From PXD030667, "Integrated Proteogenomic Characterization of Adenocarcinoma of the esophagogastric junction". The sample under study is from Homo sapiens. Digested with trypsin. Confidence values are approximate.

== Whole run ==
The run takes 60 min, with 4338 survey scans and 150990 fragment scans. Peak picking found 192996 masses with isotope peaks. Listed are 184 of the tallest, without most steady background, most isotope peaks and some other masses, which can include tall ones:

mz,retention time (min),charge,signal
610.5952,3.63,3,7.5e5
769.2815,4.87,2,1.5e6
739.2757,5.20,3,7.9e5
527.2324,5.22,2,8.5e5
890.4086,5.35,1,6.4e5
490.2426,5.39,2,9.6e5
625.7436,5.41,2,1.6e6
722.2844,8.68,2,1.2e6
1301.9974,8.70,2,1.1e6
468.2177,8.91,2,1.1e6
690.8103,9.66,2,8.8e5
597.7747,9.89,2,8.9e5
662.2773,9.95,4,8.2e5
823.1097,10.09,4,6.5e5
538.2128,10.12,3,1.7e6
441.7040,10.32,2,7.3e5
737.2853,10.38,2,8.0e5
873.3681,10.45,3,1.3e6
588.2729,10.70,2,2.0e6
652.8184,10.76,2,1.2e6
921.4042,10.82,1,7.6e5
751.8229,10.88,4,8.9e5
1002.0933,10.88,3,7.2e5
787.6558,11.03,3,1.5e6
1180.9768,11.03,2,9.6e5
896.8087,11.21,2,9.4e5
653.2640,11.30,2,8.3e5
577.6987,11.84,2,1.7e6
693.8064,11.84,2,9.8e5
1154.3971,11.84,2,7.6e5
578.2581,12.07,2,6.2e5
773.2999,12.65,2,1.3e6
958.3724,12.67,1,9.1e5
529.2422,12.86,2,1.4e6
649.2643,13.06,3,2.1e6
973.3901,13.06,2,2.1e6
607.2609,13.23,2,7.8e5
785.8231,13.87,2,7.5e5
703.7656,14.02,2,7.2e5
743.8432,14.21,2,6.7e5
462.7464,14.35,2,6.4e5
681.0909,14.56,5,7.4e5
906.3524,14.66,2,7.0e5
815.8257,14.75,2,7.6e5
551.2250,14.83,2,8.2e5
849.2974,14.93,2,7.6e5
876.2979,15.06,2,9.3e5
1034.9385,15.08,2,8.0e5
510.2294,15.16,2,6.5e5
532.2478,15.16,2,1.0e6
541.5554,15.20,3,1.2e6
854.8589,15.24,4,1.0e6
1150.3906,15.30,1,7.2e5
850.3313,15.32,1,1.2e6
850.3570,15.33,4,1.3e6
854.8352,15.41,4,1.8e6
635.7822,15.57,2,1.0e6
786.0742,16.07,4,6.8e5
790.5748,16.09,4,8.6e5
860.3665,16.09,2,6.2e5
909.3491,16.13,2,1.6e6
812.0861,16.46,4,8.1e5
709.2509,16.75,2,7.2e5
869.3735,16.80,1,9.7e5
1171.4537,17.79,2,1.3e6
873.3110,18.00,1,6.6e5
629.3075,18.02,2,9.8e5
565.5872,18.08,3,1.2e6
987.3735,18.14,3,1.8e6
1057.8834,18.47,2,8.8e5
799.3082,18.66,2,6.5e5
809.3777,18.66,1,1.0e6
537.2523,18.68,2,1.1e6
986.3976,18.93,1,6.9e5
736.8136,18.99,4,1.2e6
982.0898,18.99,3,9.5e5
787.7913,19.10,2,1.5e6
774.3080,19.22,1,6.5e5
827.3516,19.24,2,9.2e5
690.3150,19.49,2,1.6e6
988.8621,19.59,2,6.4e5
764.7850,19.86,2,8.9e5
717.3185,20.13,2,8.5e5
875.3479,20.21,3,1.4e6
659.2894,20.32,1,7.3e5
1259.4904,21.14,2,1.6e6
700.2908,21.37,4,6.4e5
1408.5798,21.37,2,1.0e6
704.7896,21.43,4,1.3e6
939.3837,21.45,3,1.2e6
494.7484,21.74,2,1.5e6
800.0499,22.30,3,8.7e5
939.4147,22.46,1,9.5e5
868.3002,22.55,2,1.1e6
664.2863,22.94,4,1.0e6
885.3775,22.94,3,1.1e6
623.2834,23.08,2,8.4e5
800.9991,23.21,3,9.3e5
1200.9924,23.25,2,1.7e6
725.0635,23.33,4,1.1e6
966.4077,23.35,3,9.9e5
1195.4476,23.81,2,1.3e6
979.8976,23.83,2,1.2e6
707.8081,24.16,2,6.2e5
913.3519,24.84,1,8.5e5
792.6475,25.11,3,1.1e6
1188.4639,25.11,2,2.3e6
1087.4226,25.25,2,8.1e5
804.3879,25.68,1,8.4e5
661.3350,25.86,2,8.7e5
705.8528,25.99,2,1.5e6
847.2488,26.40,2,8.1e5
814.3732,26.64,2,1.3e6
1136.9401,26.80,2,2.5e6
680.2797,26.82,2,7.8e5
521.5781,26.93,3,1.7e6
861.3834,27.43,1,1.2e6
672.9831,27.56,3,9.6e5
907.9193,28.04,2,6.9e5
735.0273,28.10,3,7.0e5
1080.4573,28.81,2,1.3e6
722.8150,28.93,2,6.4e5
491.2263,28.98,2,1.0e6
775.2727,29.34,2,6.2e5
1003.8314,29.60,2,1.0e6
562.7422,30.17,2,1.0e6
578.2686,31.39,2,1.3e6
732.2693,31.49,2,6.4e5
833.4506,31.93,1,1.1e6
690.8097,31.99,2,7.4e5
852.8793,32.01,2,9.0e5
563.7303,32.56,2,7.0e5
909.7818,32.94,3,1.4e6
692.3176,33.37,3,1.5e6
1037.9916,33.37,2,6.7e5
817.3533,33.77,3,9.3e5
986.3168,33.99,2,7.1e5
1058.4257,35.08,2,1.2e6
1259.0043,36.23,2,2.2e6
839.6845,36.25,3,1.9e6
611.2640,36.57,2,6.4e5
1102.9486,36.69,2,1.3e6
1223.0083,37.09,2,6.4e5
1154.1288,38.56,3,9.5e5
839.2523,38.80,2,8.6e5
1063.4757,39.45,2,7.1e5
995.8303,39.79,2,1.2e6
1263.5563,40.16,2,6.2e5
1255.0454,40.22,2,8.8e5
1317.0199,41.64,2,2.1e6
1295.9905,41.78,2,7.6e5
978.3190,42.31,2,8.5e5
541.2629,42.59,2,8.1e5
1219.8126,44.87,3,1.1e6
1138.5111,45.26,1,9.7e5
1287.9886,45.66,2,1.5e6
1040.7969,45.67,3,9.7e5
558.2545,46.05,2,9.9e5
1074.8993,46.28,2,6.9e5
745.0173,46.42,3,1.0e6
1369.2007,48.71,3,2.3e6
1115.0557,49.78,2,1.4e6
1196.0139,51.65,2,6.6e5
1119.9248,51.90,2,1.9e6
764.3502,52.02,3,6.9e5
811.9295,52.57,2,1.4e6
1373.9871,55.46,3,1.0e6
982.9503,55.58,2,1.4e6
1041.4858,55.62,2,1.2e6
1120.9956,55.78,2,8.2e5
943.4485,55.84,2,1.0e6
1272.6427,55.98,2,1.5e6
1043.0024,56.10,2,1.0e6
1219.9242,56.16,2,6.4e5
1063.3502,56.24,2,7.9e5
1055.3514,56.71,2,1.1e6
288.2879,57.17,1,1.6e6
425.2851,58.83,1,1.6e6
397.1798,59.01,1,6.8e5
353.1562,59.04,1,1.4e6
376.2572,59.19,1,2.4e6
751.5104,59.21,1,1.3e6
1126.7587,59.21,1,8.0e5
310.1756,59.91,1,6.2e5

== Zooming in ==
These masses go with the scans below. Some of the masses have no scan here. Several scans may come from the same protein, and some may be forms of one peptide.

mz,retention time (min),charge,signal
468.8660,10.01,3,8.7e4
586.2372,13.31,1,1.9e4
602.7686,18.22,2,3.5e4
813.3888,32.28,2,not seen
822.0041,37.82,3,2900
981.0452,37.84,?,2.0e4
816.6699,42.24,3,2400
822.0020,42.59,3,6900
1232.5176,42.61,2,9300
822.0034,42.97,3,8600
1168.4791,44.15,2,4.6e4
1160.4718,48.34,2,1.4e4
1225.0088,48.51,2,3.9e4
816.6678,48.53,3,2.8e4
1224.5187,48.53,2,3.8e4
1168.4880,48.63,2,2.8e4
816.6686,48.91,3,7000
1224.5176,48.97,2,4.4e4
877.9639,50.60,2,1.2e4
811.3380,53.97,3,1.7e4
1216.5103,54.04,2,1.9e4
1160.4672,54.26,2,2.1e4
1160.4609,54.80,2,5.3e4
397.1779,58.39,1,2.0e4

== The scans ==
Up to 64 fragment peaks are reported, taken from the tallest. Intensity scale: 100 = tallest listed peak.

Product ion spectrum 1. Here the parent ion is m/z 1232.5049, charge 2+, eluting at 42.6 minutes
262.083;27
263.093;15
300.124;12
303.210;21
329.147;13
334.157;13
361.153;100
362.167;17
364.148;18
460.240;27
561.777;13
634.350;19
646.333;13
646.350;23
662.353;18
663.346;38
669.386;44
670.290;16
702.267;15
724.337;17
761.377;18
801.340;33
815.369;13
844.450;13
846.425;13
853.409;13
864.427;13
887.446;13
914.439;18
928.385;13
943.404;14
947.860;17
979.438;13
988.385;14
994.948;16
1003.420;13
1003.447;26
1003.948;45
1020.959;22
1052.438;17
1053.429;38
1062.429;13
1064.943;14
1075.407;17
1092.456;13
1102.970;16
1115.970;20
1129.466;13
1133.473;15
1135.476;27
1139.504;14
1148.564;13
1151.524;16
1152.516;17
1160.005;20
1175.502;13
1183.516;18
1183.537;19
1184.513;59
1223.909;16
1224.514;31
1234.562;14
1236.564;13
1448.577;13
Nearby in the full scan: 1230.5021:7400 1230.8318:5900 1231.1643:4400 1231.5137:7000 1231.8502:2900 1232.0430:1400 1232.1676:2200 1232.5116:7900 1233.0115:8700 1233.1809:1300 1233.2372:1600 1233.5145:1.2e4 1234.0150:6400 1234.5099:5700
Peptide call: M[Oxidation]NVPETMNEVLDM[Oxidation]S[Phospho]DDEVRK [fairly high, 90%]
Protein: Isoform 2 of Ankyrin-3 (ANK3, Q12955-4) (or a close relative)
Peak assignments: 361.153 (b3), 1003.948 (y17-H3PO4(2+) iso1), 801.340 (b7-H2O), 262.083 (b2), 1003.447 (y17-H3PO4(2+)), 646.350 (y5), 303.210 (y2), 761.377 (y6), 1183.516 (prec-H3PO4(2+)), 1052.438 (y17(2+)), 1075.407 (y8), 670.290 (b6-H2O), 928.385 (y7), 1062.429 (b9), 1092.456 (y9-H3PO4)

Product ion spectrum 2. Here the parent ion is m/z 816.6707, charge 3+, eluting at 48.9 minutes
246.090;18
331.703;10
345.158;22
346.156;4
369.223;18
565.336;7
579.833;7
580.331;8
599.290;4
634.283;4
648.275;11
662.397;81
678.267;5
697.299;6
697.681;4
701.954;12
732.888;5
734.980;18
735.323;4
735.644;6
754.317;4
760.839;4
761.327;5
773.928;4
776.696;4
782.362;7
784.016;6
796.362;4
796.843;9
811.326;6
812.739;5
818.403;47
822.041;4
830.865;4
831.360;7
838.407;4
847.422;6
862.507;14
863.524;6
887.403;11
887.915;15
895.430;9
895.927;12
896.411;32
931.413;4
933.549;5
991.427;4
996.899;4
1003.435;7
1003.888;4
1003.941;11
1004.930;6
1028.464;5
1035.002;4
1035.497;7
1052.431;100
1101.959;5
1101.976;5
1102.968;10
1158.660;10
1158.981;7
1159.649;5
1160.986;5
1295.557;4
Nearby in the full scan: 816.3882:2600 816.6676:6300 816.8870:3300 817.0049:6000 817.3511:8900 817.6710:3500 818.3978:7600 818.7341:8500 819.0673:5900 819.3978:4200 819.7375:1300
Peptide call: MNVPETMNEVLDM[Oxidation]S[Phospho]DDEVRK [low, 40%]; else MNVPETM[Oxidation]NEVLDMS[Phospho]DDEVRK [very low, 20%]; else something else [low, 40%]
Positional isomers that this scan does not fully resolve.
Protein: Isoform 2 of Ankyrin-3 (ANK3, Q12955-4) (or a close relative), if the peptide is right
Peak assignments, taking the likeliest candidate: 1052.431 (y17(2+)), 345.158 (b3), 734.980 (y18(3+)), 246.090 (b2), 701.954 (y17(3+)), 1003.941 (y17-H3PO4(2+) iso1), 1003.435 (y17-H3PO4(2+)), 1158.981 (y19(2+)), 784.016 (prec-H3PO4(3+))

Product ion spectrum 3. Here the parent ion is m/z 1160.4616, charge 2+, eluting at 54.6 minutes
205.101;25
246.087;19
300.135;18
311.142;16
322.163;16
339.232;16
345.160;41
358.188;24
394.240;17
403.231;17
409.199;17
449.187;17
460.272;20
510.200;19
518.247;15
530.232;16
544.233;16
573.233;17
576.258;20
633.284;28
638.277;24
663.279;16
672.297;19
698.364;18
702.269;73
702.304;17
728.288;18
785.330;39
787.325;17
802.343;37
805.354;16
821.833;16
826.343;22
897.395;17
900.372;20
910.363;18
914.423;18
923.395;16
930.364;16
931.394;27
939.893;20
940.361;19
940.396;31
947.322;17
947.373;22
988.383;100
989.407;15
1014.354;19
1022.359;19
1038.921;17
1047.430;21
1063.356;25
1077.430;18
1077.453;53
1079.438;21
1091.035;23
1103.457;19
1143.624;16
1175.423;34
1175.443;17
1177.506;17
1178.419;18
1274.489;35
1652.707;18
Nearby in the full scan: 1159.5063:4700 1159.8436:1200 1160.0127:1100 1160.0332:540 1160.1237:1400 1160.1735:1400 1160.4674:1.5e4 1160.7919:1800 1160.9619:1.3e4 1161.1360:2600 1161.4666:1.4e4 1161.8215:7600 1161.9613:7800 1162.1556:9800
Peptide call: MNVPETMNEVLDM[Oxidation]S[Phospho]DDEVR [high, 99%]
Protein: Isoform 2 of Ankyrin-3 (ANK3, Q12955-4) (or a close relative)
Peak assignments: 988.383 (y16(2+)), 702.269 (y11(2+)), 1077.453 (y9-H3PO4), 345.160 (b3), 785.330 (b7-H2O), 1274.489 (y10), 1175.423 (y9), 633.284 (y5), 826.343 (y14-H3PO4(2+)), 900.372 (b8-NH3), 246.087 (b2), 672.297 (b6), 702.304 (y6-H3PO4), 573.233 (internal-PETMN), 403.231 (y3), 947.322 (y7), 518.247 (y4)

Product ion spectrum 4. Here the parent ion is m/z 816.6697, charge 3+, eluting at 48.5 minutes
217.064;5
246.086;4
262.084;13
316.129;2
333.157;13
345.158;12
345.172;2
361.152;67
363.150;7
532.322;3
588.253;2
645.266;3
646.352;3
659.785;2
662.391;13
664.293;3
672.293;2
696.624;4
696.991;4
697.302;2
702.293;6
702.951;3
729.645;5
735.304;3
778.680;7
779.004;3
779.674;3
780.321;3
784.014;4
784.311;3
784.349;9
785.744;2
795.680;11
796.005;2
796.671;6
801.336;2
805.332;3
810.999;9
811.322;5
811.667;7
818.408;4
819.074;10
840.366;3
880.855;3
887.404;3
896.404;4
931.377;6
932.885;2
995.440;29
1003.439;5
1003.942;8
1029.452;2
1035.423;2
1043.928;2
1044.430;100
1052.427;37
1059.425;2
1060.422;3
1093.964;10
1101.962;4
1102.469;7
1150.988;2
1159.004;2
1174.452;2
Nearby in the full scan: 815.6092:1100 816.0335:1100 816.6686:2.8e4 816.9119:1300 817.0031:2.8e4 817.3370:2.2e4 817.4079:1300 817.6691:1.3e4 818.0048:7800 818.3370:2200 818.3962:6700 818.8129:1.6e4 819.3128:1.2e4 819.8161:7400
Against scan 1, this peptide measures about 16.01 Da lighter. The peaks in common include scan 1's b2, b3 and y5. Shifted by that mass, divided by the ion's charge: that scan's y17(2+) to 1044.430.
Peptide call: M[Oxidation]NVPETMNEVLDMS[Phospho]DDEVRK [fairly high, 90%]
Protein: Isoform 2 of Ankyrin-3 (ANK3, Q12955-4) (or a close relative)
Peak assignments: 1044.430 (y17(2+)), 361.152 (b3), 995.440 (y17-H3PO4(2+)), 333.157 (a3), 262.084 (b2), 1093.964 (y18(2+)), 810.999 (prec-NH3(3+)), 784.349 (prec-H3PO4(3+) iso1), 1102.469 (b19-H3PO4(2+)), 931.377 (y15(2+)), 729.645 (y18(3+)), 784.014 (prec-H3PO4(3+)), 696.624 (y17(3+)), 646.352 (y5), 880.855 (y14(2+)), 1035.423 (y17-H2O(2+)), 1174.452 (y9), 1059.425 (y8), 801.336 (b7-H2O), 1150.988 (y19(2+))

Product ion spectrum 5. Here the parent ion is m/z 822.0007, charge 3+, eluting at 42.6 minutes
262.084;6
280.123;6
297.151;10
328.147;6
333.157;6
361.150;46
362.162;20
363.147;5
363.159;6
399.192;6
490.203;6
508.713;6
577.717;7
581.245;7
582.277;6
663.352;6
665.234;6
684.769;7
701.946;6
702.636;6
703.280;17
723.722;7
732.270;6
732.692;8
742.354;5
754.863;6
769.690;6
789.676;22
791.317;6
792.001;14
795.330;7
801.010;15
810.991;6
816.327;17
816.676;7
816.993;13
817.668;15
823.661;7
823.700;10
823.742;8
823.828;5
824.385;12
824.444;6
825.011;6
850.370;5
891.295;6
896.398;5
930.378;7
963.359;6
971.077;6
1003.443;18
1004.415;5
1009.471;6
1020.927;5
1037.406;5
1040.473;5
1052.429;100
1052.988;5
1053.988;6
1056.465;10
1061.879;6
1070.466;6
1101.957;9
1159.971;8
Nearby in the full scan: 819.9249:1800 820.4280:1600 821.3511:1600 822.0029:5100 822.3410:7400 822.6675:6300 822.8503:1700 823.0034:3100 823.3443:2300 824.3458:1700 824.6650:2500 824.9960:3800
Peptide call: M[Oxidation]NVPETMNEVLDM[Oxidation]S[Phospho]DDEVRK [low, 45%]; else M[Oxidation]NVPETM[Oxidation]NEVLDMS[Phospho]DDEVRK [very low, 15%]; else something else [low, 40%]
Positional isomers that this scan does not fully resolve.
Protein: Isoform 2 of Ankyrin-3 (ANK3, Q12955-4) (or a close relative), if the peptide is right
Peak assignments, taking the likeliest candidate: 1052.429 (y17(2+)), 361.150 (b3), 1003.443 (y17-H3PO4(2+)), 816.327 (prec-NH3(3+)), 1101.957 (y18(2+)), 930.378 (y15-H2O(2+)), 262.084 (b2), 333.157 (a3), 1052.988 (y18-H3PO4(2+))

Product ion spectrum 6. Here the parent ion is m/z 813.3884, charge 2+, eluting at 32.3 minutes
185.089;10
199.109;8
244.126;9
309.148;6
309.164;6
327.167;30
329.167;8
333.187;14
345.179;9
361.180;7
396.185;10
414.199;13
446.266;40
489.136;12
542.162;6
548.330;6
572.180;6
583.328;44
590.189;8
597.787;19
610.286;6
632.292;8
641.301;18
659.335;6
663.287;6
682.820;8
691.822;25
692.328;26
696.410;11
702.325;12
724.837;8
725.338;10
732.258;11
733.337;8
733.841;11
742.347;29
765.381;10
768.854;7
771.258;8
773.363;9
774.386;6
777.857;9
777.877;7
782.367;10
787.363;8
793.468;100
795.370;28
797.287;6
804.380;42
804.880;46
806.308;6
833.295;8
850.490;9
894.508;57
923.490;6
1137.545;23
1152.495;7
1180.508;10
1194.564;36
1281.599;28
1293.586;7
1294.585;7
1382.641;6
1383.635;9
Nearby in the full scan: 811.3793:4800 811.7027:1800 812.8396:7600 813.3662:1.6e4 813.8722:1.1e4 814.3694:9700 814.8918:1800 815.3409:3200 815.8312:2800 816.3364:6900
Peptide call: AATTSGY[Phospho]TPLHLSAR [high, 99%]
Protein: Isoform 2 of Ankyrin-3 (ANK3, Q12955-4) (or a close relative)
Peak assignments: 793.468 (y7), 894.508 (y8), 804.880 (prec-NH3(2+)), 583.328 (y5), 804.380 (prec-H2O(2+)), 446.266 (y4), 1194.564 (y10), 327.167 (b4-H2O), 742.347 (y13(2+)), 1281.599 (y11), 692.328 (y12(2+) iso1), 691.822 (y12(2+)), 1137.545 (y9), 597.787 (y10(2+)), 641.301 (y11(2+)), 333.187 (y3), 414.199 (b5-H2O), 489.136 (internal-TSGY[Phospho]), 733.841 (y13-NH3(2+)), 696.410 (y6), 732.258 (b7), 1180.508 (b11), 1383.635 (y12 iso1), 244.126 (b3), 345.179 (b4), 632.292 (y11-H2O(2+)), 733.337 (y13-H2O(2+)), 682.820 (y12-H2O(2+)), 199.109 (internal-TP), 833.295 (b8), 1294.585 (b12 iso1), 768.854 (y14-H2O(2+)), 777.877 (y14(2+)), 1293.586 (b12), 1382.641 (y12)

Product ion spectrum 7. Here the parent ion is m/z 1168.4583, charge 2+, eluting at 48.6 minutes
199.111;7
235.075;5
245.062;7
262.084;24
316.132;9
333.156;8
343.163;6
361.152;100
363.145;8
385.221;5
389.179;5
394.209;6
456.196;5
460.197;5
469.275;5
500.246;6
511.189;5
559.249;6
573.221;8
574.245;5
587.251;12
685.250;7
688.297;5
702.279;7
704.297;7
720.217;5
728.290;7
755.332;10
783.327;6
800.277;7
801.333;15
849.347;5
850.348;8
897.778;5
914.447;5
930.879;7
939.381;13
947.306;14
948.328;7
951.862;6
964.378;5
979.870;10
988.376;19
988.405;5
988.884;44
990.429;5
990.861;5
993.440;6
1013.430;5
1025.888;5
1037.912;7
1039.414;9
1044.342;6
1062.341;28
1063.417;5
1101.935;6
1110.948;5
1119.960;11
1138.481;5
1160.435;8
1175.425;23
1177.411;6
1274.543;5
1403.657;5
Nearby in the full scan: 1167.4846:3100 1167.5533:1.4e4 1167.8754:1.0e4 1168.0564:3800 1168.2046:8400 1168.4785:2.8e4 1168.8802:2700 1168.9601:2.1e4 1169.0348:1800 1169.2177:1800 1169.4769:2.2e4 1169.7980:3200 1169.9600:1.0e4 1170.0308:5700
Compared with scan 3, the neutral mass is about 15.99 Da heavier. Shared peaks include that scan's y7, y9, y11(2+) and y16(2+). Shifted by that mass: that scan's b2 to 262.084, b3 to 361.152, b6 to 688.297.
Peptide call: M[Oxidation]NVPETMNEVLDM[Oxidation]S[Phospho]DDEVR [high, 99%]
Protein: Isoform 2 of Ankyrin-3 (ANK3, Q12955-4) (or a close relative)
Peak assignments: 361.152 (b3), 988.884 (y16(2+) iso1), 1062.341 (y8), 262.084 (b2), 1175.425 (y9), 988.376 (y16(2+)), 801.333 (b7-H2O), 947.306 (y7), 939.381 (y16-H3PO4(2+)), 587.251 (b5), 979.870 (y16-NH3(2+)), 755.332 (b7-CH4SO), 333.156 (a3), 702.279 (y11(2+)), 1037.912 (y17(2+)), 800.277 (y6), 245.062 (b2-NH3), 500.246 (y4-H2O), 1044.342 (y8-H2O), 394.209 (b4-CH4SO), 559.249 (a5), 964.378 (y8-H3PO4), 688.297 (b6), 849.347 (y7-H3PO4), 385.221 (y3-H2O)

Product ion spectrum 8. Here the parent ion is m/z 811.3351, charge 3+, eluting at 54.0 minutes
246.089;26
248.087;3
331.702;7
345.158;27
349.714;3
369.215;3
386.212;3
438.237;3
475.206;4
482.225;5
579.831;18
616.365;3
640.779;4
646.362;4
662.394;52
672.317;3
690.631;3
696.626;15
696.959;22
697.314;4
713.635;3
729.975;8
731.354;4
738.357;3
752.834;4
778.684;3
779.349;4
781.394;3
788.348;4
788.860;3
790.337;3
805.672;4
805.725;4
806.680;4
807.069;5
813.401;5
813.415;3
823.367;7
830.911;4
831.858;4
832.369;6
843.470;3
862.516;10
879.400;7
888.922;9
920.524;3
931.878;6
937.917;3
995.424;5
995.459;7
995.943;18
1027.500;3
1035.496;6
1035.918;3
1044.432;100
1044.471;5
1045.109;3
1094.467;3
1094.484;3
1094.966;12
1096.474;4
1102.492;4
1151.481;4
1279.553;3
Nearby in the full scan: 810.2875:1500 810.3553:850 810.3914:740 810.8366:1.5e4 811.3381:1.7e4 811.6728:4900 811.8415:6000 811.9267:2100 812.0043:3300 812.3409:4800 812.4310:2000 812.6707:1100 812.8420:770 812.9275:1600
Peptide call: MNVPETMNEVLDMS[Phospho]DDEVRK [low, 40%]; else MNVPET[Phospho]MNEVLDMSDDEVRK [very low, 15%]; else something else [low, 45%]
Positional isomers that this scan does not fully resolve.
Protein: Isoform 2 of Ankyrin-3 (ANK3, Q12955-4) (or a close relative), if the peptide is right
Peak assignments, taking the likeliest candidate: 1044.432 (y17(2+)), 345.158 (b3), 246.089 (b2), 696.959 (y17(3+) iso1), 696.626 (y17(3+)), 995.459 (y17-H3PO4(2+)), 646.362 (y5), 805.672 (prec-NH3(3+)), 1094.467 (b19-H3PO4(2+)), 1035.918 (y17-NH3(2+)), 778.684 (prec-H3PO4(3+))

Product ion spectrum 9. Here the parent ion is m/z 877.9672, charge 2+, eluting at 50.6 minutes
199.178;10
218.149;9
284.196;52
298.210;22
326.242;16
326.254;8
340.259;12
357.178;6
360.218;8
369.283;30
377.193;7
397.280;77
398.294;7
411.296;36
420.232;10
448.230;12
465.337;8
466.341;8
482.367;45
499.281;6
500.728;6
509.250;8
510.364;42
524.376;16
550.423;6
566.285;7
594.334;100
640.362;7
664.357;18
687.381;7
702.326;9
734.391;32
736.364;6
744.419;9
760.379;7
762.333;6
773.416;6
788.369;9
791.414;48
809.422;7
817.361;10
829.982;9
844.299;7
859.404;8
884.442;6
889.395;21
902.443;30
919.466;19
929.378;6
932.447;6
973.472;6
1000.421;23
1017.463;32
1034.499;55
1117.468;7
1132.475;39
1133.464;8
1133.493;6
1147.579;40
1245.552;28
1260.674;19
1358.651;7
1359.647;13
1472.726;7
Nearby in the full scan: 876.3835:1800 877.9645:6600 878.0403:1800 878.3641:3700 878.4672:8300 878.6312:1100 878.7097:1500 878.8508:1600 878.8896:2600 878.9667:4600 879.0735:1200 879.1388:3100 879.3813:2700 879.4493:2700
Peptide call: VALLLLDQGAS[Phospho]PHAAAK [high, 99%]
Protein: Isoform 2 of Ankyrin-3 (ANK3, Q12955-4) (or a close relative)
Peak assignments: 594.334 (y6), 397.280 (b4), 1034.499 (y11-H3PO4), 284.196 (b3), 791.414 (y9-H3PO4), 482.367 (a5), 510.364 (b5), 1147.579 (y12-H3PO4), 1132.475 (y11), 411.296 (internal-ALLL), 734.391 (y8-H3PO4), 1017.463 (y10), 369.283 (a4), 1245.552 (y12), 1000.421 (y10-NH3), 298.210 (internal-ALL), 889.395 (y9), 1260.674 (y13-H3PO4), 919.466 (y10-H3PO4), 340.259 (internal-LLL), 448.230 (internal-PHAAA), 218.149 (y2), 360.218 (y4), 760.379 (b15-H2O(2+)), 1358.651 (y13), 687.381 (y14-H3PO4(2+)), 377.193 (internal-PHAA), 357.178 (internal-LDQ), 736.364 (y14(2+))

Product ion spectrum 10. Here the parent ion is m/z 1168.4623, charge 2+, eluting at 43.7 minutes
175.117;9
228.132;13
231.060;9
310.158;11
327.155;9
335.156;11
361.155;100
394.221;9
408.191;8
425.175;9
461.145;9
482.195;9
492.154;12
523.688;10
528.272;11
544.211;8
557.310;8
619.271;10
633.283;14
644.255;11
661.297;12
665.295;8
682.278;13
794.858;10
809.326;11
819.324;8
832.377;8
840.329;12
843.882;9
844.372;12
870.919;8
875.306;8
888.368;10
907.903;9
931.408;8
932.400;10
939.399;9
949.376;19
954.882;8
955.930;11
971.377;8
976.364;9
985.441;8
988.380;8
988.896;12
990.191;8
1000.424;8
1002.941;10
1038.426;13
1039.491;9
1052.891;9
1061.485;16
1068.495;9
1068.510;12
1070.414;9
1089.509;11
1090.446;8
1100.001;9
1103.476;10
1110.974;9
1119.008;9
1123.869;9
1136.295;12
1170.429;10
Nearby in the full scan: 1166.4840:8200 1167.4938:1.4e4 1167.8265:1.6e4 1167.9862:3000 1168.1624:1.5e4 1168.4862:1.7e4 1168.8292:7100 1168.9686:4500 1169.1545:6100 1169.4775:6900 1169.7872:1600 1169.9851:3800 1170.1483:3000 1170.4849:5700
Peptide call: M[Oxidation]NVPETM[Oxidation]NEVLDMS[Phospho]DDEVR [low, 40%]; else M[Oxidation]NVPETMNEVLDM[Oxidation]S[Phospho]DDEVR [very low, 15%]; else something else [low, 45%]
Positional isomers that this scan does not fully resolve.
Protein: Isoform 2 of Ankyrin-3 (ANK3, Q12955-4) (or a close relative), if the peptide is right
Peak assignments, taking the likeliest candidate: 361.155 (b3), 949.376 (b8), 633.283 (y5), 939.399 (y16-H3PO4(2+)), 175.117 (y1), 988.380 (y16(2+))

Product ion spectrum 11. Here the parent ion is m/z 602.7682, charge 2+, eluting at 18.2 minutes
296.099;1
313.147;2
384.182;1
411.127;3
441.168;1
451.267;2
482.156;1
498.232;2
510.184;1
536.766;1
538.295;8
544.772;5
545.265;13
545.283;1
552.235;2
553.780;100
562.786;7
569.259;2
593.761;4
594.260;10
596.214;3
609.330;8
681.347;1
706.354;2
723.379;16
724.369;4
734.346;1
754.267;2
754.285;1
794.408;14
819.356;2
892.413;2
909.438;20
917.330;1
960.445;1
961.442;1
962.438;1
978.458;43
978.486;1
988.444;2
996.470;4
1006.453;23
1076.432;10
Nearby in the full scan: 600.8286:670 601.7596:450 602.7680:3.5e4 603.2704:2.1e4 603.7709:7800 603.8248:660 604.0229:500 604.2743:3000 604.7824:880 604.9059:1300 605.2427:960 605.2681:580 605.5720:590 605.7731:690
Peptide call: KS[Phospho]DANASYLR [high, 99%]
Protein: Isoform 2 of Ankyrin-3 (ANK3, Q12955-4) (or a close relative)
Peak assignments: 553.780 (prec-H3PO4(2+)), 978.458 (y9-H3PO4), 909.438 (y8), 723.379 (y6), 794.408 (y7), 1076.432 (y9), 594.260 (prec-NH3(2+)), 538.295 (y4), 609.330 (y5), 593.761 (prec-H2O(2+)), 596.214 (b5), 411.127 (b3), 892.413 (y8-NH3), 451.267 (y3), 498.232 (b5-H3PO4), 313.147 (b3-H3PO4), 819.356 (b8-H3PO4), 569.259 (b6-H3PO4), 706.354 (y6-NH3), 482.156 (b4), 384.182 (b4-H3PO4), 917.330 (b8), 754.285 (b7), 296.099 (b2)

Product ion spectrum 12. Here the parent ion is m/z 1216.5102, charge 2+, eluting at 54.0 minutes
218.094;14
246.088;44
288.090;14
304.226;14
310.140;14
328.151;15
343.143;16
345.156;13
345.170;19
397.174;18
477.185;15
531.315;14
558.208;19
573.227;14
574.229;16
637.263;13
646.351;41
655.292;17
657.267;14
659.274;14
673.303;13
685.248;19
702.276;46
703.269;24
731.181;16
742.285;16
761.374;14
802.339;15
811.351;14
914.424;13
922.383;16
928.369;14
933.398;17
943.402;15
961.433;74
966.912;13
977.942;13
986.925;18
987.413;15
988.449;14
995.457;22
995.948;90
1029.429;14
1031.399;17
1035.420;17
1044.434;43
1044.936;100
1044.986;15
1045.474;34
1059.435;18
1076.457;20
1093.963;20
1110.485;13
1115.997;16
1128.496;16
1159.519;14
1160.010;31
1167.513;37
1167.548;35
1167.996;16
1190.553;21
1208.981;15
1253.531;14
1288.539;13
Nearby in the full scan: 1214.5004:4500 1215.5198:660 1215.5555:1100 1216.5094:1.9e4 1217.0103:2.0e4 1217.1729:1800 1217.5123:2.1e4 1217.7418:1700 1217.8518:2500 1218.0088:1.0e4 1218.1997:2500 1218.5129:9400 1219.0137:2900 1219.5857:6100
Against scan 4, the neutral mass is about 15.98 Da lighter. The peaks in common include scan 4's y5, y8, y17(2+) and y18(2+).
Peptide call: MNVPETMNEVLDMS[Phospho]DDEVRK [fairly high, 90%]
Protein: Isoform 2 of Ankyrin-3 (ANK3, Q12955-4) (or a close relative)
Peak assignments: 1044.936 (y17(2+) iso1), 961.433 (y8-H3PO4), 702.276 (internal-PETMNE), 246.088 (b2), 1044.434 (y17(2+)), 646.351 (y5), 1167.513 (prec-H3PO4(2+)), 995.457 (y17-H3PO4(2+)), 1076.457 (y9-H3PO4), 1093.963 (y18(2+)), 1059.435 (y8), 1035.420 (y17-H2O(2+)), 922.383 (y15-H2O(2+)), 987.413 (y16-NH3(2+)), 1044.986 (y18-H3PO4(2+)), 573.227 (internal-PETMN), 761.374 (y6), 218.094 (a2), 928.369 (y7), 531.315 (y4), 345.156 (b3)

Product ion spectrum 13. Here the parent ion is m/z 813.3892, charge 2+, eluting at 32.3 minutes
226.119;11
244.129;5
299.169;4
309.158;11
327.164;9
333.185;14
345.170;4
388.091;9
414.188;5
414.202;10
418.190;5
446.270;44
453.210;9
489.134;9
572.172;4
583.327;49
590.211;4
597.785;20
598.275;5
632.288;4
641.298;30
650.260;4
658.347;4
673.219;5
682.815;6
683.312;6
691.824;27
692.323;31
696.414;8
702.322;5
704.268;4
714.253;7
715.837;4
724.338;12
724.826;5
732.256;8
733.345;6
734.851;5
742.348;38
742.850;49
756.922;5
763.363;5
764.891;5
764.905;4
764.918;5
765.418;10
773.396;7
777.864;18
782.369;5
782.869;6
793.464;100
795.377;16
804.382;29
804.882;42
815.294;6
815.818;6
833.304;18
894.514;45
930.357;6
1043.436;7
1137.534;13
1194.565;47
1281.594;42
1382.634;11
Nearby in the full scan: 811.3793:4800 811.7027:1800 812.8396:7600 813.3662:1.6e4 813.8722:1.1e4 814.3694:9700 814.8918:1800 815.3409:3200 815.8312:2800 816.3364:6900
The same precursor as scan 6 and at about the same time. The peaks in common include that scan's y10, y10(2+), y11, y11(2+), y12, y12(2+), y13(2+) and y14(2+).
Peptide call: AATTSGY[Phospho]TPLHLSAR [high, 99%]
Protein: Isoform 2 of Ankyrin-3 (ANK3, Q12955-4) (or a close relative)
Peak assignments: 793.464 (y7), 583.327 (y5), 742.850 (y13(2+) iso1), 1194.565 (y10), 894.514 (y8), 446.270 (y4), 1281.594 (y11), 804.882 (prec-H2O(2+) iso1), 742.348 (y13(2+)), 692.323 (y12(2+) iso1), 641.298 (y11(2+)), 804.382 (prec-H2O(2+)), 691.824 (y12(2+)), 597.785 (y10(2+)), 833.304 (b8), 777.864 (y14(2+)), 333.185 (y3), 1137.534 (y9), 226.119 (b3-H2O), 1382.634 (y12), 414.202 (b5-H2O), 489.134 (internal-TSGY[Phospho]), 327.164 (b4-H2O), 388.091 (internal-SGY[Phospho]), 696.414 (y6), 732.256 (b7), 1043.436 (b10), 714.253 (b7-H2O), 683.312 (y12-NH3(2+)), 733.345 (y13-H2O(2+)), 930.357 (b9), 815.294 (b8-H2O), 682.815 (y12-H2O(2+)), 244.129 (b3), 345.170 (b4), 632.288 (y11-H2O(2+))

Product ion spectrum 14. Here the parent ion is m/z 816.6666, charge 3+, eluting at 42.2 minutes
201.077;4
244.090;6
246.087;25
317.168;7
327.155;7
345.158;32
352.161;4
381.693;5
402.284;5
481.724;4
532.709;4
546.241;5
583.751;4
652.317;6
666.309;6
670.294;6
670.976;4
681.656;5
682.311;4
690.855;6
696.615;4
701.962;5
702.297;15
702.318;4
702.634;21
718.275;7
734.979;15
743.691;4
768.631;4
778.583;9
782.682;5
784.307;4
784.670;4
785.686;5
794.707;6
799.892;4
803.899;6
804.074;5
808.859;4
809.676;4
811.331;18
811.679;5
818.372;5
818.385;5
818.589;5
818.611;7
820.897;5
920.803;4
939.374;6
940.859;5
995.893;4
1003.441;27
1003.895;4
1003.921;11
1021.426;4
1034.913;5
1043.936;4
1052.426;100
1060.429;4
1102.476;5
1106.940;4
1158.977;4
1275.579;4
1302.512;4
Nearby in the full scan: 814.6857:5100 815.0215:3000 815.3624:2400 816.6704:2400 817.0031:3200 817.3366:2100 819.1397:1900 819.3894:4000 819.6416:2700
Against scan 12, the neutral mass is about 15.97 Da heavier. Shared peaks include that scan's b2 and b3. Shifted by that mass, divided by the ion's charge: that scan's y17(2+) to 1052.426.
Peptide call: MNVPETMNEVLDM[Oxidation]S[Phospho]DDEVRK [medium, 70%]; else MNVPETM[Oxidation]NEVLDMS[Phospho]DDEVRK [very low, 20%]
Positional isomers that this scan does not fully resolve.
Protein: Isoform 2 of Ankyrin-3 (ANK3, Q12955-4) (or a close relative)
Peak assignments, taking the likeliest candidate: 1052.426 (y17(2+)), 345.158 (b3), 1003.441 (y17-H3PO4(2+)), 246.087 (b2), 317.168 (a3), 939.374 (y15(2+)), 244.090 (internal-NE), 1102.476 (b19-H3PO4(2+)), 402.284 (y3), 1003.895 (y16(2+)), 1158.977 (y19(2+))

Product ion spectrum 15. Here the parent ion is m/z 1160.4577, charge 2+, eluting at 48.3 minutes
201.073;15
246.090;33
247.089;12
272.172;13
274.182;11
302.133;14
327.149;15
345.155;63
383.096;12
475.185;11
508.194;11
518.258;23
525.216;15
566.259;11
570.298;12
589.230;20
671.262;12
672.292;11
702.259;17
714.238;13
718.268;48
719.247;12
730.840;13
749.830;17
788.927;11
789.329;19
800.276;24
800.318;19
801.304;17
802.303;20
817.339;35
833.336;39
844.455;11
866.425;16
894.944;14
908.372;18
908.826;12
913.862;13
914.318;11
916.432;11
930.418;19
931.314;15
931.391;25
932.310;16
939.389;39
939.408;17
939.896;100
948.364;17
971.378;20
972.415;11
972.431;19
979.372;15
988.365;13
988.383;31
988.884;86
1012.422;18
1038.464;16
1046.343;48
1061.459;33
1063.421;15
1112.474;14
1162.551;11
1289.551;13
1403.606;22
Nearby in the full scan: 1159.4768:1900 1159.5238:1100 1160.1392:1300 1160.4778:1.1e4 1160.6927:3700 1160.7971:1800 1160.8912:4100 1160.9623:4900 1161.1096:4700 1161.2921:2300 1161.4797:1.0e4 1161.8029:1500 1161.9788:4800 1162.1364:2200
Same precursor as scan 3, but 6 min earlier. A modification may sit on another residue here, which would move the fragments between the two sites. Shared peaks include that scan's b2, b3, b6, y4 and y16(2+).
Peptide call: MNVPETM[Oxidation]NEVLDMS[Phospho]DDEVR [high, 99%]
Protein: Isoform 2 of Ankyrin-3 (ANK3, Q12955-4) (or a close relative)
Peak assignments: 345.155 (b3), 1046.343 (y8), 718.268 (internal-PETM[Oxidation]NE), 833.336 (y7-H3PO4), 939.389 (y16-H3PO4(2+)), 1061.459 (y9-H3PO4), 246.090 (b2), 988.383 (y16(2+)), 800.276 (y6), 518.258 (y4), 1403.606 (y12-H3PO4), 802.303 (b7-NH3), 948.364 (y8-H3PO4), 801.304 (b7-H2O), 932.310 (y7 iso1), 979.372 (y16-H2O(2+)), 931.314 (y7), 327.149 (b3-H2O), 1289.551 (y11-H3PO4), 274.182 (y2), 475.185 (internal-PETM[Oxidation]), 672.292 (b6)

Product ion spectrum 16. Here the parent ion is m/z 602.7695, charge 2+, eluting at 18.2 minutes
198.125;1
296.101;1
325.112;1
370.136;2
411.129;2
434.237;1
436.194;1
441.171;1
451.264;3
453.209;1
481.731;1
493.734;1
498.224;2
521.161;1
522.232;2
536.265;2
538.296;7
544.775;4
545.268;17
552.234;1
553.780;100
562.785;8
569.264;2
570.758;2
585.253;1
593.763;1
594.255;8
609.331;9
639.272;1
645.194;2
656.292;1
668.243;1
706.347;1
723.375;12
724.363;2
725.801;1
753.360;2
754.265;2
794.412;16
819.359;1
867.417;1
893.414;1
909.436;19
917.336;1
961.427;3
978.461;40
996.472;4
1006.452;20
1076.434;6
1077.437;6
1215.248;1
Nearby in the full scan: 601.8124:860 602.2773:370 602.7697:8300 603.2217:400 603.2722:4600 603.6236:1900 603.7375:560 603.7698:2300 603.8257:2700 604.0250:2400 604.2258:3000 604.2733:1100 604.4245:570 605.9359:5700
The same precursor as scan 11 and at about the same time. Recurring here: scan 11's b8, y3, y4, y5, y6, y7, y8 and y9.
Peptide call: KS[Phospho]DANASYLR [high, 99%]
Protein: Isoform 2 of Ankyrin-3 (ANK3, Q12955-4) (or a close relative)
Peak assignments: 553.780 (prec-H3PO4(2+)), 978.461 (y9-H3PO4), 909.436 (y8), 794.412 (y7), 723.375 (y6), 609.331 (y5), 594.255 (prec-NH3(2+)), 538.296 (y4), 1077.437 (y9 iso1), 1076.434 (y9), 451.264 (y3), 569.264 (b6-H3PO4), 498.224 (b5-H3PO4), 411.129 (b3), 754.265 (b7), 593.763 (prec-H2O(2+)), 706.347 (y6-NH3), 819.359 (b8-H3PO4), 296.101 (b2), 434.237 (y3-NH3), 656.292 (b7-H3PO4), 917.336 (b8), 198.125 (b2-H3PO4)

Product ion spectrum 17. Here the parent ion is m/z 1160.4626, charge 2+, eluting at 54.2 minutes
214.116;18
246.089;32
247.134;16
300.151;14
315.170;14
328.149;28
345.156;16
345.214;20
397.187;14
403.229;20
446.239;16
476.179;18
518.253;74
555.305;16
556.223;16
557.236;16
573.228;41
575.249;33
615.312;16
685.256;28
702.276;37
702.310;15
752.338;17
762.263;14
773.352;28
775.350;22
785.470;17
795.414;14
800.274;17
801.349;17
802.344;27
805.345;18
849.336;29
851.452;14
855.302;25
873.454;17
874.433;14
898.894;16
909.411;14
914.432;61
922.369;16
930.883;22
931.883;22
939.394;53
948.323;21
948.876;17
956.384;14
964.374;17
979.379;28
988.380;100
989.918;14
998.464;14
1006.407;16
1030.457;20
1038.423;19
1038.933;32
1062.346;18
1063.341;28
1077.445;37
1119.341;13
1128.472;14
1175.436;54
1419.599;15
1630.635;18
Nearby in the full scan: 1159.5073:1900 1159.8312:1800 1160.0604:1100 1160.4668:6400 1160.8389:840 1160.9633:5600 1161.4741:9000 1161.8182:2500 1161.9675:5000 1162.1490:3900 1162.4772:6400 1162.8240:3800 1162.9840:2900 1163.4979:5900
Same precursor as scan 3 and at about the same time. Recurring here: that scan's b2, b3, y3, y4, y9, y11(2+) and y16(2+).
Peptide call: MNVPETMNEVLDM[Oxidation]S[Phospho]DDEVR [high, 99%]
Protein: Isoform 2 of Ankyrin-3 (ANK3, Q12955-4) (or a close relative)
Peak assignments: 988.380 (y16(2+)), 518.253 (y4), 1175.436 (y9), 939.394 (y16-H3PO4(2+)), 573.228 (internal-PETMN), 702.276 (y11(2+)), 1077.445 (y9-H3PO4), 246.089 (b2), 849.336 (y7-H3PO4), 328.149 (internal-PET), 979.379 (y16-H2O(2+)), 403.229 (y3), 476.179 (internal-ETMN), 1630.635 (y13-H2O), 1062.346 (y8), 800.274 (y6), 964.374 (y8-H3PO4), 345.156 (b3), 702.310 (y6-H3PO4), 1419.599 (y12-H3PO4), 956.384 (y16-CH4SO(2+)), 1128.472 (b10-NH3)

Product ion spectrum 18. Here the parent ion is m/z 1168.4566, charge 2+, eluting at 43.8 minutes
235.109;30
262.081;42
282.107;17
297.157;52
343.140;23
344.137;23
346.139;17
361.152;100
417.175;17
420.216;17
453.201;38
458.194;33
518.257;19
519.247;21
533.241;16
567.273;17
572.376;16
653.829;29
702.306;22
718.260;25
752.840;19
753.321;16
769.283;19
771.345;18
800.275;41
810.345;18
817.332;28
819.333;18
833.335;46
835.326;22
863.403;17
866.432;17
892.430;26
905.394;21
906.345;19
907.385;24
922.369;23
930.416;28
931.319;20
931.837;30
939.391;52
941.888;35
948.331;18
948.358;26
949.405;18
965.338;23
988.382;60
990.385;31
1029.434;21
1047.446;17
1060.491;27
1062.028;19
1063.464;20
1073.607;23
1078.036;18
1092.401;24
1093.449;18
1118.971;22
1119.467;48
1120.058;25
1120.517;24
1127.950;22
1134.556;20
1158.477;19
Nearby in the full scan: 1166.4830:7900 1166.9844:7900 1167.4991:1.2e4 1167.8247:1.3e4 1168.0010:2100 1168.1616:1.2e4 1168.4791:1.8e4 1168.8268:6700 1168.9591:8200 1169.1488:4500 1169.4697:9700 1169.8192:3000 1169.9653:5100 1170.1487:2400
The same precursor as scan 7, but 5 min earlier. A modification may sit on another residue here, which would move the fragments between the two sites. Recurring here: that scan's b2, b3, y6 and y16(2+).
Peptide call: M[Oxidation]NVPETM[Oxidation]NEVLDMS[Phospho]DDEVR [fairly high, 90%]
Protein: Isoform 2 of Ankyrin-3 (ANK3, Q12955-4) (or a close relative)
Peak assignments: 361.152 (b3), 988.382 (y16(2+)), 939.391 (y16-H3PO4(2+)), 297.157 (b3-CH4SO), 1119.467 (prec-H3PO4(2+)), 833.335 (y7-H3PO4), 262.081 (b2), 800.275 (y6), 817.332 (b7-H2O), 948.358 (y8-H3PO4), 343.140 (b3-H2O), 702.306 (y6-H3PO4), 835.326 (b7), 931.319 (y7), 518.257 (y4)

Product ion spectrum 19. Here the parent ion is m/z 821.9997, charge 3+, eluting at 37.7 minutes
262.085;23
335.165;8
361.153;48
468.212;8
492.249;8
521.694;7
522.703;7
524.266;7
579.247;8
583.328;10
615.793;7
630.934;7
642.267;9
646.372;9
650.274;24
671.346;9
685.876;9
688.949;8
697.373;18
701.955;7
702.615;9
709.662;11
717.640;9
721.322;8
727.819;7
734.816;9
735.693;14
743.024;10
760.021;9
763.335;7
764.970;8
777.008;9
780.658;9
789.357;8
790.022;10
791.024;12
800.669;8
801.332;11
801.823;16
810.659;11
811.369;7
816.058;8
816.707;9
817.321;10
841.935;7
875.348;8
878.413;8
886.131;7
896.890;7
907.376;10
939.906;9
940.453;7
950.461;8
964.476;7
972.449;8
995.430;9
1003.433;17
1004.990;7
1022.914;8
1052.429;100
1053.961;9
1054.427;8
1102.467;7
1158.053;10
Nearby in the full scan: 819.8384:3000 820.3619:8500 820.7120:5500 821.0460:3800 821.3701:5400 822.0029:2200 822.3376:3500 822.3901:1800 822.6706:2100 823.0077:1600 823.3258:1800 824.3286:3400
Peptide call: M[Oxidation]NVPETMNEVLDM[Oxidation]S[Phospho]DDEVRK [low, 40%]; else M[Oxidation]NVPET[Phospho]MNEVLDM[Oxidation]SDDEVRK [very low, 15%]; else something else [low, 45%]
Positional isomers that this scan does not fully resolve.
Protein: Isoform 2 of Ankyrin-3 (ANK3, Q12955-4) (or a close relative), if the peptide is right
Peak assignments, taking the likeliest candidate: 1052.429 (y17(2+)), 361.153 (b3), 262.085 (b2), 1003.433 (y17-H3PO4(2+)), 801.332 (b7-H2O), 789.357 (prec-H3PO4(3+)), 701.955 (y17(3+))

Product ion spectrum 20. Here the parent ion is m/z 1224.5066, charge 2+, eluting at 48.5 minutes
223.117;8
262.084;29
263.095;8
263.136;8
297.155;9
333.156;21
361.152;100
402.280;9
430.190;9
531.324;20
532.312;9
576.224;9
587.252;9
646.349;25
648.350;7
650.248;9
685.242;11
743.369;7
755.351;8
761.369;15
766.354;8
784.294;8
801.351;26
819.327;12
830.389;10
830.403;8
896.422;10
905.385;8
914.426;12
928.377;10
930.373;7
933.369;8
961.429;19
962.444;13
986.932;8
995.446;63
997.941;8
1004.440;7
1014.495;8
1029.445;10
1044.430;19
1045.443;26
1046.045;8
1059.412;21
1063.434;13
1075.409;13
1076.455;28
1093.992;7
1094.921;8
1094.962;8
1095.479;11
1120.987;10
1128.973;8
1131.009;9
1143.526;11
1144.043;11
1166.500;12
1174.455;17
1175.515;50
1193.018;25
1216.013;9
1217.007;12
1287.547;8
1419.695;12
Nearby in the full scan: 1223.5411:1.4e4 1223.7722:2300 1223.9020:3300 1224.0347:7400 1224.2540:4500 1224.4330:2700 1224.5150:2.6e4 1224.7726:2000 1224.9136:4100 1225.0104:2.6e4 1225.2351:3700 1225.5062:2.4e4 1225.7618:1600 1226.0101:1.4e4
The same neutral mass as scan 4, in a different charge state and at about the same time. The peaks in common include that scan's b2, b3, y5, y8, y9 and y17(2+).
Peptide call: M[Oxidation]NVPETMNEVLDMS[Phospho]DDEVRK [high, 99%]
Protein: Isoform 2 of Ankyrin-3 (ANK3, Q12955-4) (or a close relative)
Peak assignments: 361.152 (b3), 995.446 (y17-H3PO4(2+)), 1175.515 (prec-H3PO4(2+)), 262.084 (b2), 1076.455 (y9-H3PO4), 646.349 (y5), 1059.412 (y8), 333.156 (a3), 531.324 (y4), 961.429 (y8-H3PO4), 1044.430 (y17(2+)), 1174.455 (y9), 761.369 (y6), 819.327 (b7), 928.377 (y7), 297.155 (b3-CH4SO), 587.252 (b5), 1216.013 (prec-NH3(2+)), 402.280 (y3), 905.385 (a8), 766.354 (y13-H3PO4(2+)), 933.369 (b8), 830.403 (y7-H3PO4), 1287.547 (y10), 743.369 (y6-H2O), 1093.992 (y18(2+))

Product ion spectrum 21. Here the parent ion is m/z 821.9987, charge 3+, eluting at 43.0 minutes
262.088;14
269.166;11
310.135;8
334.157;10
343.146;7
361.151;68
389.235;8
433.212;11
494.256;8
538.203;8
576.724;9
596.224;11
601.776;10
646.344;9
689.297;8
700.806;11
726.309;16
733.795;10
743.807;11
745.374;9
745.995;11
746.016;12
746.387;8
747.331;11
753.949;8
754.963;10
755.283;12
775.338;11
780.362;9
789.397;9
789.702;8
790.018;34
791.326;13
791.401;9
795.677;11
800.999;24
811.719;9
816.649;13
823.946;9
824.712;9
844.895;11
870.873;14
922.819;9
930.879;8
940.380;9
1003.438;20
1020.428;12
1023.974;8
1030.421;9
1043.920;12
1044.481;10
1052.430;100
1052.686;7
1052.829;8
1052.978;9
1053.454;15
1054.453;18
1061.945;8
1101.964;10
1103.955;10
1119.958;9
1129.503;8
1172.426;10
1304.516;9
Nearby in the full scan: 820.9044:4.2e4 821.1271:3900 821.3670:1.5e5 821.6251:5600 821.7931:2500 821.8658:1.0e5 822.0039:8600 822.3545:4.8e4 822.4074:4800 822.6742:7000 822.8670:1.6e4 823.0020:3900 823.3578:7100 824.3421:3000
The same neutral mass as scan 1, in a different charge state and at about the same time. Recurring here: that scan's b2, b3, y5 and y17(2+).
Peptide call: M[Oxidation]NVPETMNEVLDM[Oxidation]S[Phospho]DDEVRK [low, 55%]; else something else [low, 45%]
Protein: Isoform 2 of Ankyrin-3 (ANK3, Q12955-4) (or a close relative), if the peptide is right
Peak assignments: 1052.430 (y17(2+)), 361.151 (b3), 1003.438 (y17-H3PO4(2+)), 262.088 (b2), 1020.428 (y17-CH4SO(2+)), 1043.920 (y17-NH3(2+)), 1172.426 (y9-H2O), 1101.964 (y18(2+)), 1052.978 (y18-H3PO4(2+)), 646.344 (y5), 930.879 (y15-NH3(2+)), 538.203 (y8(2+)), 343.146 (b3-H2O)

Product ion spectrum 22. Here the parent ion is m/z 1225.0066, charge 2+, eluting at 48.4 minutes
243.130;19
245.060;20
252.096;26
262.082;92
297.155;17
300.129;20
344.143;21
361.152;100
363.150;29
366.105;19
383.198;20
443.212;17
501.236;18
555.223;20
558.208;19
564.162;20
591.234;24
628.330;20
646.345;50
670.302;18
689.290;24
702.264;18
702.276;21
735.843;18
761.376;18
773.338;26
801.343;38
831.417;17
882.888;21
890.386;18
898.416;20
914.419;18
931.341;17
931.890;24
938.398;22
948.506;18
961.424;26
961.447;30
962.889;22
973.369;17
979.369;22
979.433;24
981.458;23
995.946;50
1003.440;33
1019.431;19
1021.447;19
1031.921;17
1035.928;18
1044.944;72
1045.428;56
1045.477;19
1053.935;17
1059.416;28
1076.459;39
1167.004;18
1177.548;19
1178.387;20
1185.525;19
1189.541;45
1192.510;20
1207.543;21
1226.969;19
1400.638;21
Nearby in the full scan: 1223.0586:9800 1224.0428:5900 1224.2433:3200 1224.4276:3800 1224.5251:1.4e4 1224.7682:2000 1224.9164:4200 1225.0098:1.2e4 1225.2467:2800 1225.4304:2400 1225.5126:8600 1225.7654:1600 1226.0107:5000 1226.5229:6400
Peptide call: M[Oxidation]NVPETMNEVLDMS[Phospho]DDEVRK at M+1 [medium, 75%]; else something else [very low, 25%]
Protein: Isoform 2 of Ankyrin-3 (ANK3, Q12955-4) (or a close relative), if the peptide is right
Peak assignments: 361.152 (b3), 262.082 (b2), 646.345 (y5), 1189.541 (y10-H3PO4), 1076.459 (y9-H3PO4), 961.447 (y8-H3PO4), 1059.416 (y8), 702.276 (internal-PETMNE), 344.143 (internal-DEV), 245.060 (b2-NH3), 628.330 (y5-H2O), 1192.510 (prec-CH4SO(2+)), 761.376 (y6), 1035.928 (y17-NH3(2+)), 297.155 (b3-CH4SO)

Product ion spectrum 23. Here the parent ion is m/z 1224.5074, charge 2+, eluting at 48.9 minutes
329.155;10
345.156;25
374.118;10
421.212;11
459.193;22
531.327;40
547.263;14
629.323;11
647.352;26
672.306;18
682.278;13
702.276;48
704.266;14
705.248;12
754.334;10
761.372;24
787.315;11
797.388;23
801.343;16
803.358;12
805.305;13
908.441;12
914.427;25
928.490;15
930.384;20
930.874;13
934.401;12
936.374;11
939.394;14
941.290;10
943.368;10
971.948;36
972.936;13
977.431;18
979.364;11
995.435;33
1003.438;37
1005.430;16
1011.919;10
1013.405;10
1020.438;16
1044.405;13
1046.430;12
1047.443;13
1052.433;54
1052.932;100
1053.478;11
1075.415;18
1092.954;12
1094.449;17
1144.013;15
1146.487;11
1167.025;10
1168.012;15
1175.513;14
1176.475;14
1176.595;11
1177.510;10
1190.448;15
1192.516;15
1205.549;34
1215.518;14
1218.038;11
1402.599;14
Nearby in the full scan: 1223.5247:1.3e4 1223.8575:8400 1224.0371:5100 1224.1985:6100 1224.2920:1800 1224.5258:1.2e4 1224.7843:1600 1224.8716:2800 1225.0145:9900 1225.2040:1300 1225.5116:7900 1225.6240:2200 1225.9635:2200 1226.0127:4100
Compared with scan 1, the neutral mass is about 15.99 Da lighter. The peaks in common include that scan's y6, y8 and y17(2+). Shifted by that mass: scan 1's b3 to 345.156, b9 to 1046.430.
Peptide call: MNVPETMNEVLDM[Oxidation]S[Phospho]DDEVRK [high, 99%]
Protein: Isoform 2 of Ankyrin-3 (ANK3, Q12955-4) (or a close relative)
Peak assignments: 1052.932 (y17(2+) iso1), 1052.433 (y17(2+)), 702.276 (internal-PETMNE), 531.327 (y4), 1003.438 (y17-H3PO4(2+)), 1205.549 (y10-H3PO4), 345.156 (b3), 761.372 (y6), 459.193 (internal-PETM), 930.384 (y15-H2O(2+)), 1075.415 (y8), 672.306 (b6), 977.431 (y8-H3PO4), 1020.438 (y17-CH4SO(2+)), 1190.448 (y9), 1192.516 (prec-CH4SO(2+)), 1215.518 (prec-H2O(2+)), 1402.599 (y11), 939.394 (y15(2+)), 1175.513 (prec-H3PO4(2+)), 1047.443 (b9 iso1), 930.874 (y15-NH3(2+)), 1092.954 (y18-H2O(2+)), 803.358 (b7), 1046.430 (b9), 629.323 (y5-NH3)

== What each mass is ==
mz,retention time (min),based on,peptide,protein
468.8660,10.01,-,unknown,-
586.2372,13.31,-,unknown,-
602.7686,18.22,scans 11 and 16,KS[Phospho]DANASYLR,ANK3 (or a close relative)
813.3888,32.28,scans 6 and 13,AATTSGY[Phospho]TPLHLSAR,ANK3 (or a close relative)
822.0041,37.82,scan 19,M[Oxidation]NVPETMNEVLDM[Oxidation]S[Phospho]DDEVRK (only a guess),"ANK3 (or a close relative), if the peptide is right"
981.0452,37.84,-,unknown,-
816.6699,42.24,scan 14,MNVPETMNEVLDM[Oxidation]S[Phospho]DDEVRK (site uncertain),ANK3 (or a close relative)
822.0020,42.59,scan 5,M[Oxidation]NVPETMNEVLDM[Oxidation]S[Phospho]DDEVRK (only a guess),"ANK3 (or a close relative), if the peptide is right"
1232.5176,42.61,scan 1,M[Oxidation]NVPETMNEVLDM[Oxidation]S[Phospho]DDEVRK,ANK3 (or a close relative)
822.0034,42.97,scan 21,M[Oxidation]NVPETMNEVLDM[Oxidation]S[Phospho]DDEVRK (uncertain),"ANK3 (or a close relative), if the peptide is right"
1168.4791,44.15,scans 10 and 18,M[Oxidation]NVPETM[Oxidation]NEVLDMS[Phospho]DDEVR,ANK3 (or a close relative)
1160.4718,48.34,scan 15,MNVPETM[Oxidation]NEVLDMS[Phospho]DDEVR,ANK3 (or a close relative)
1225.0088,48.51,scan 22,M[Oxidation]NVPETMNEVLDMS[Phospho]DDEVRK at M+1 (uncertain),"ANK3 (or a close relative), if the peptide is right"
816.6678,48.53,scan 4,M[Oxidation]NVPETMNEVLDMS[Phospho]DDEVRK,ANK3 (or a close relative)
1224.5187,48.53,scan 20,M[Oxidation]NVPETMNEVLDMS[Phospho]DDEVRK,ANK3 (or a close relative)
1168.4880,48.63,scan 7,M[Oxidation]NVPETMNEVLDM[Oxidation]S[Phospho]DDEVR,ANK3 (or a close relative)
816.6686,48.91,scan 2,MNVPETMNEVLDM[Oxidation]S[Phospho]DDEVRK (only a guess),"ANK3 (or a close relative), if the peptide is right"
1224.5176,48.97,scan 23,MNVPETMNEVLDM[Oxidation]S[Phospho]DDEVRK,ANK3 (or a close relative)
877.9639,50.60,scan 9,VALLLLDQGAS[Phospho]PHAAAK,ANK3 (or a close relative)
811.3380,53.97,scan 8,MNVPETMNEVLDMS[Phospho]DDEVRK (only a guess),"ANK3 (or a close relative), if the peptide is right"
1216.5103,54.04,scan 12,MNVPETMNEVLDMS[Phospho]DDEVRK,ANK3 (or a close relative)
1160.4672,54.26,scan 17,MNVPETMNEVLDM[Oxidation]S[Phospho]DDEVR,ANK3 (or a close relative)
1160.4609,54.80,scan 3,MNVPETMNEVLDM[Oxidation]S[Phospho]DDEVR,ANK3 (or a close relative)
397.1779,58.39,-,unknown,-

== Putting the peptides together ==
- Scans 1, 3, 4, 6, 7, 9, 11, 12, 13, 14, 15, 16, 17, 18, 20 and 23: 5 peptides of Isoform 2 of Ankyrin-3 (ANK3, Q12955-4). These scans cover residues 21-30, 510-524, 596-612 and 817-836 of its 1868 residues. Each could also come from a close relative. Scans 2, 5, 8, 10, 19, 21 and 22 may belong here too.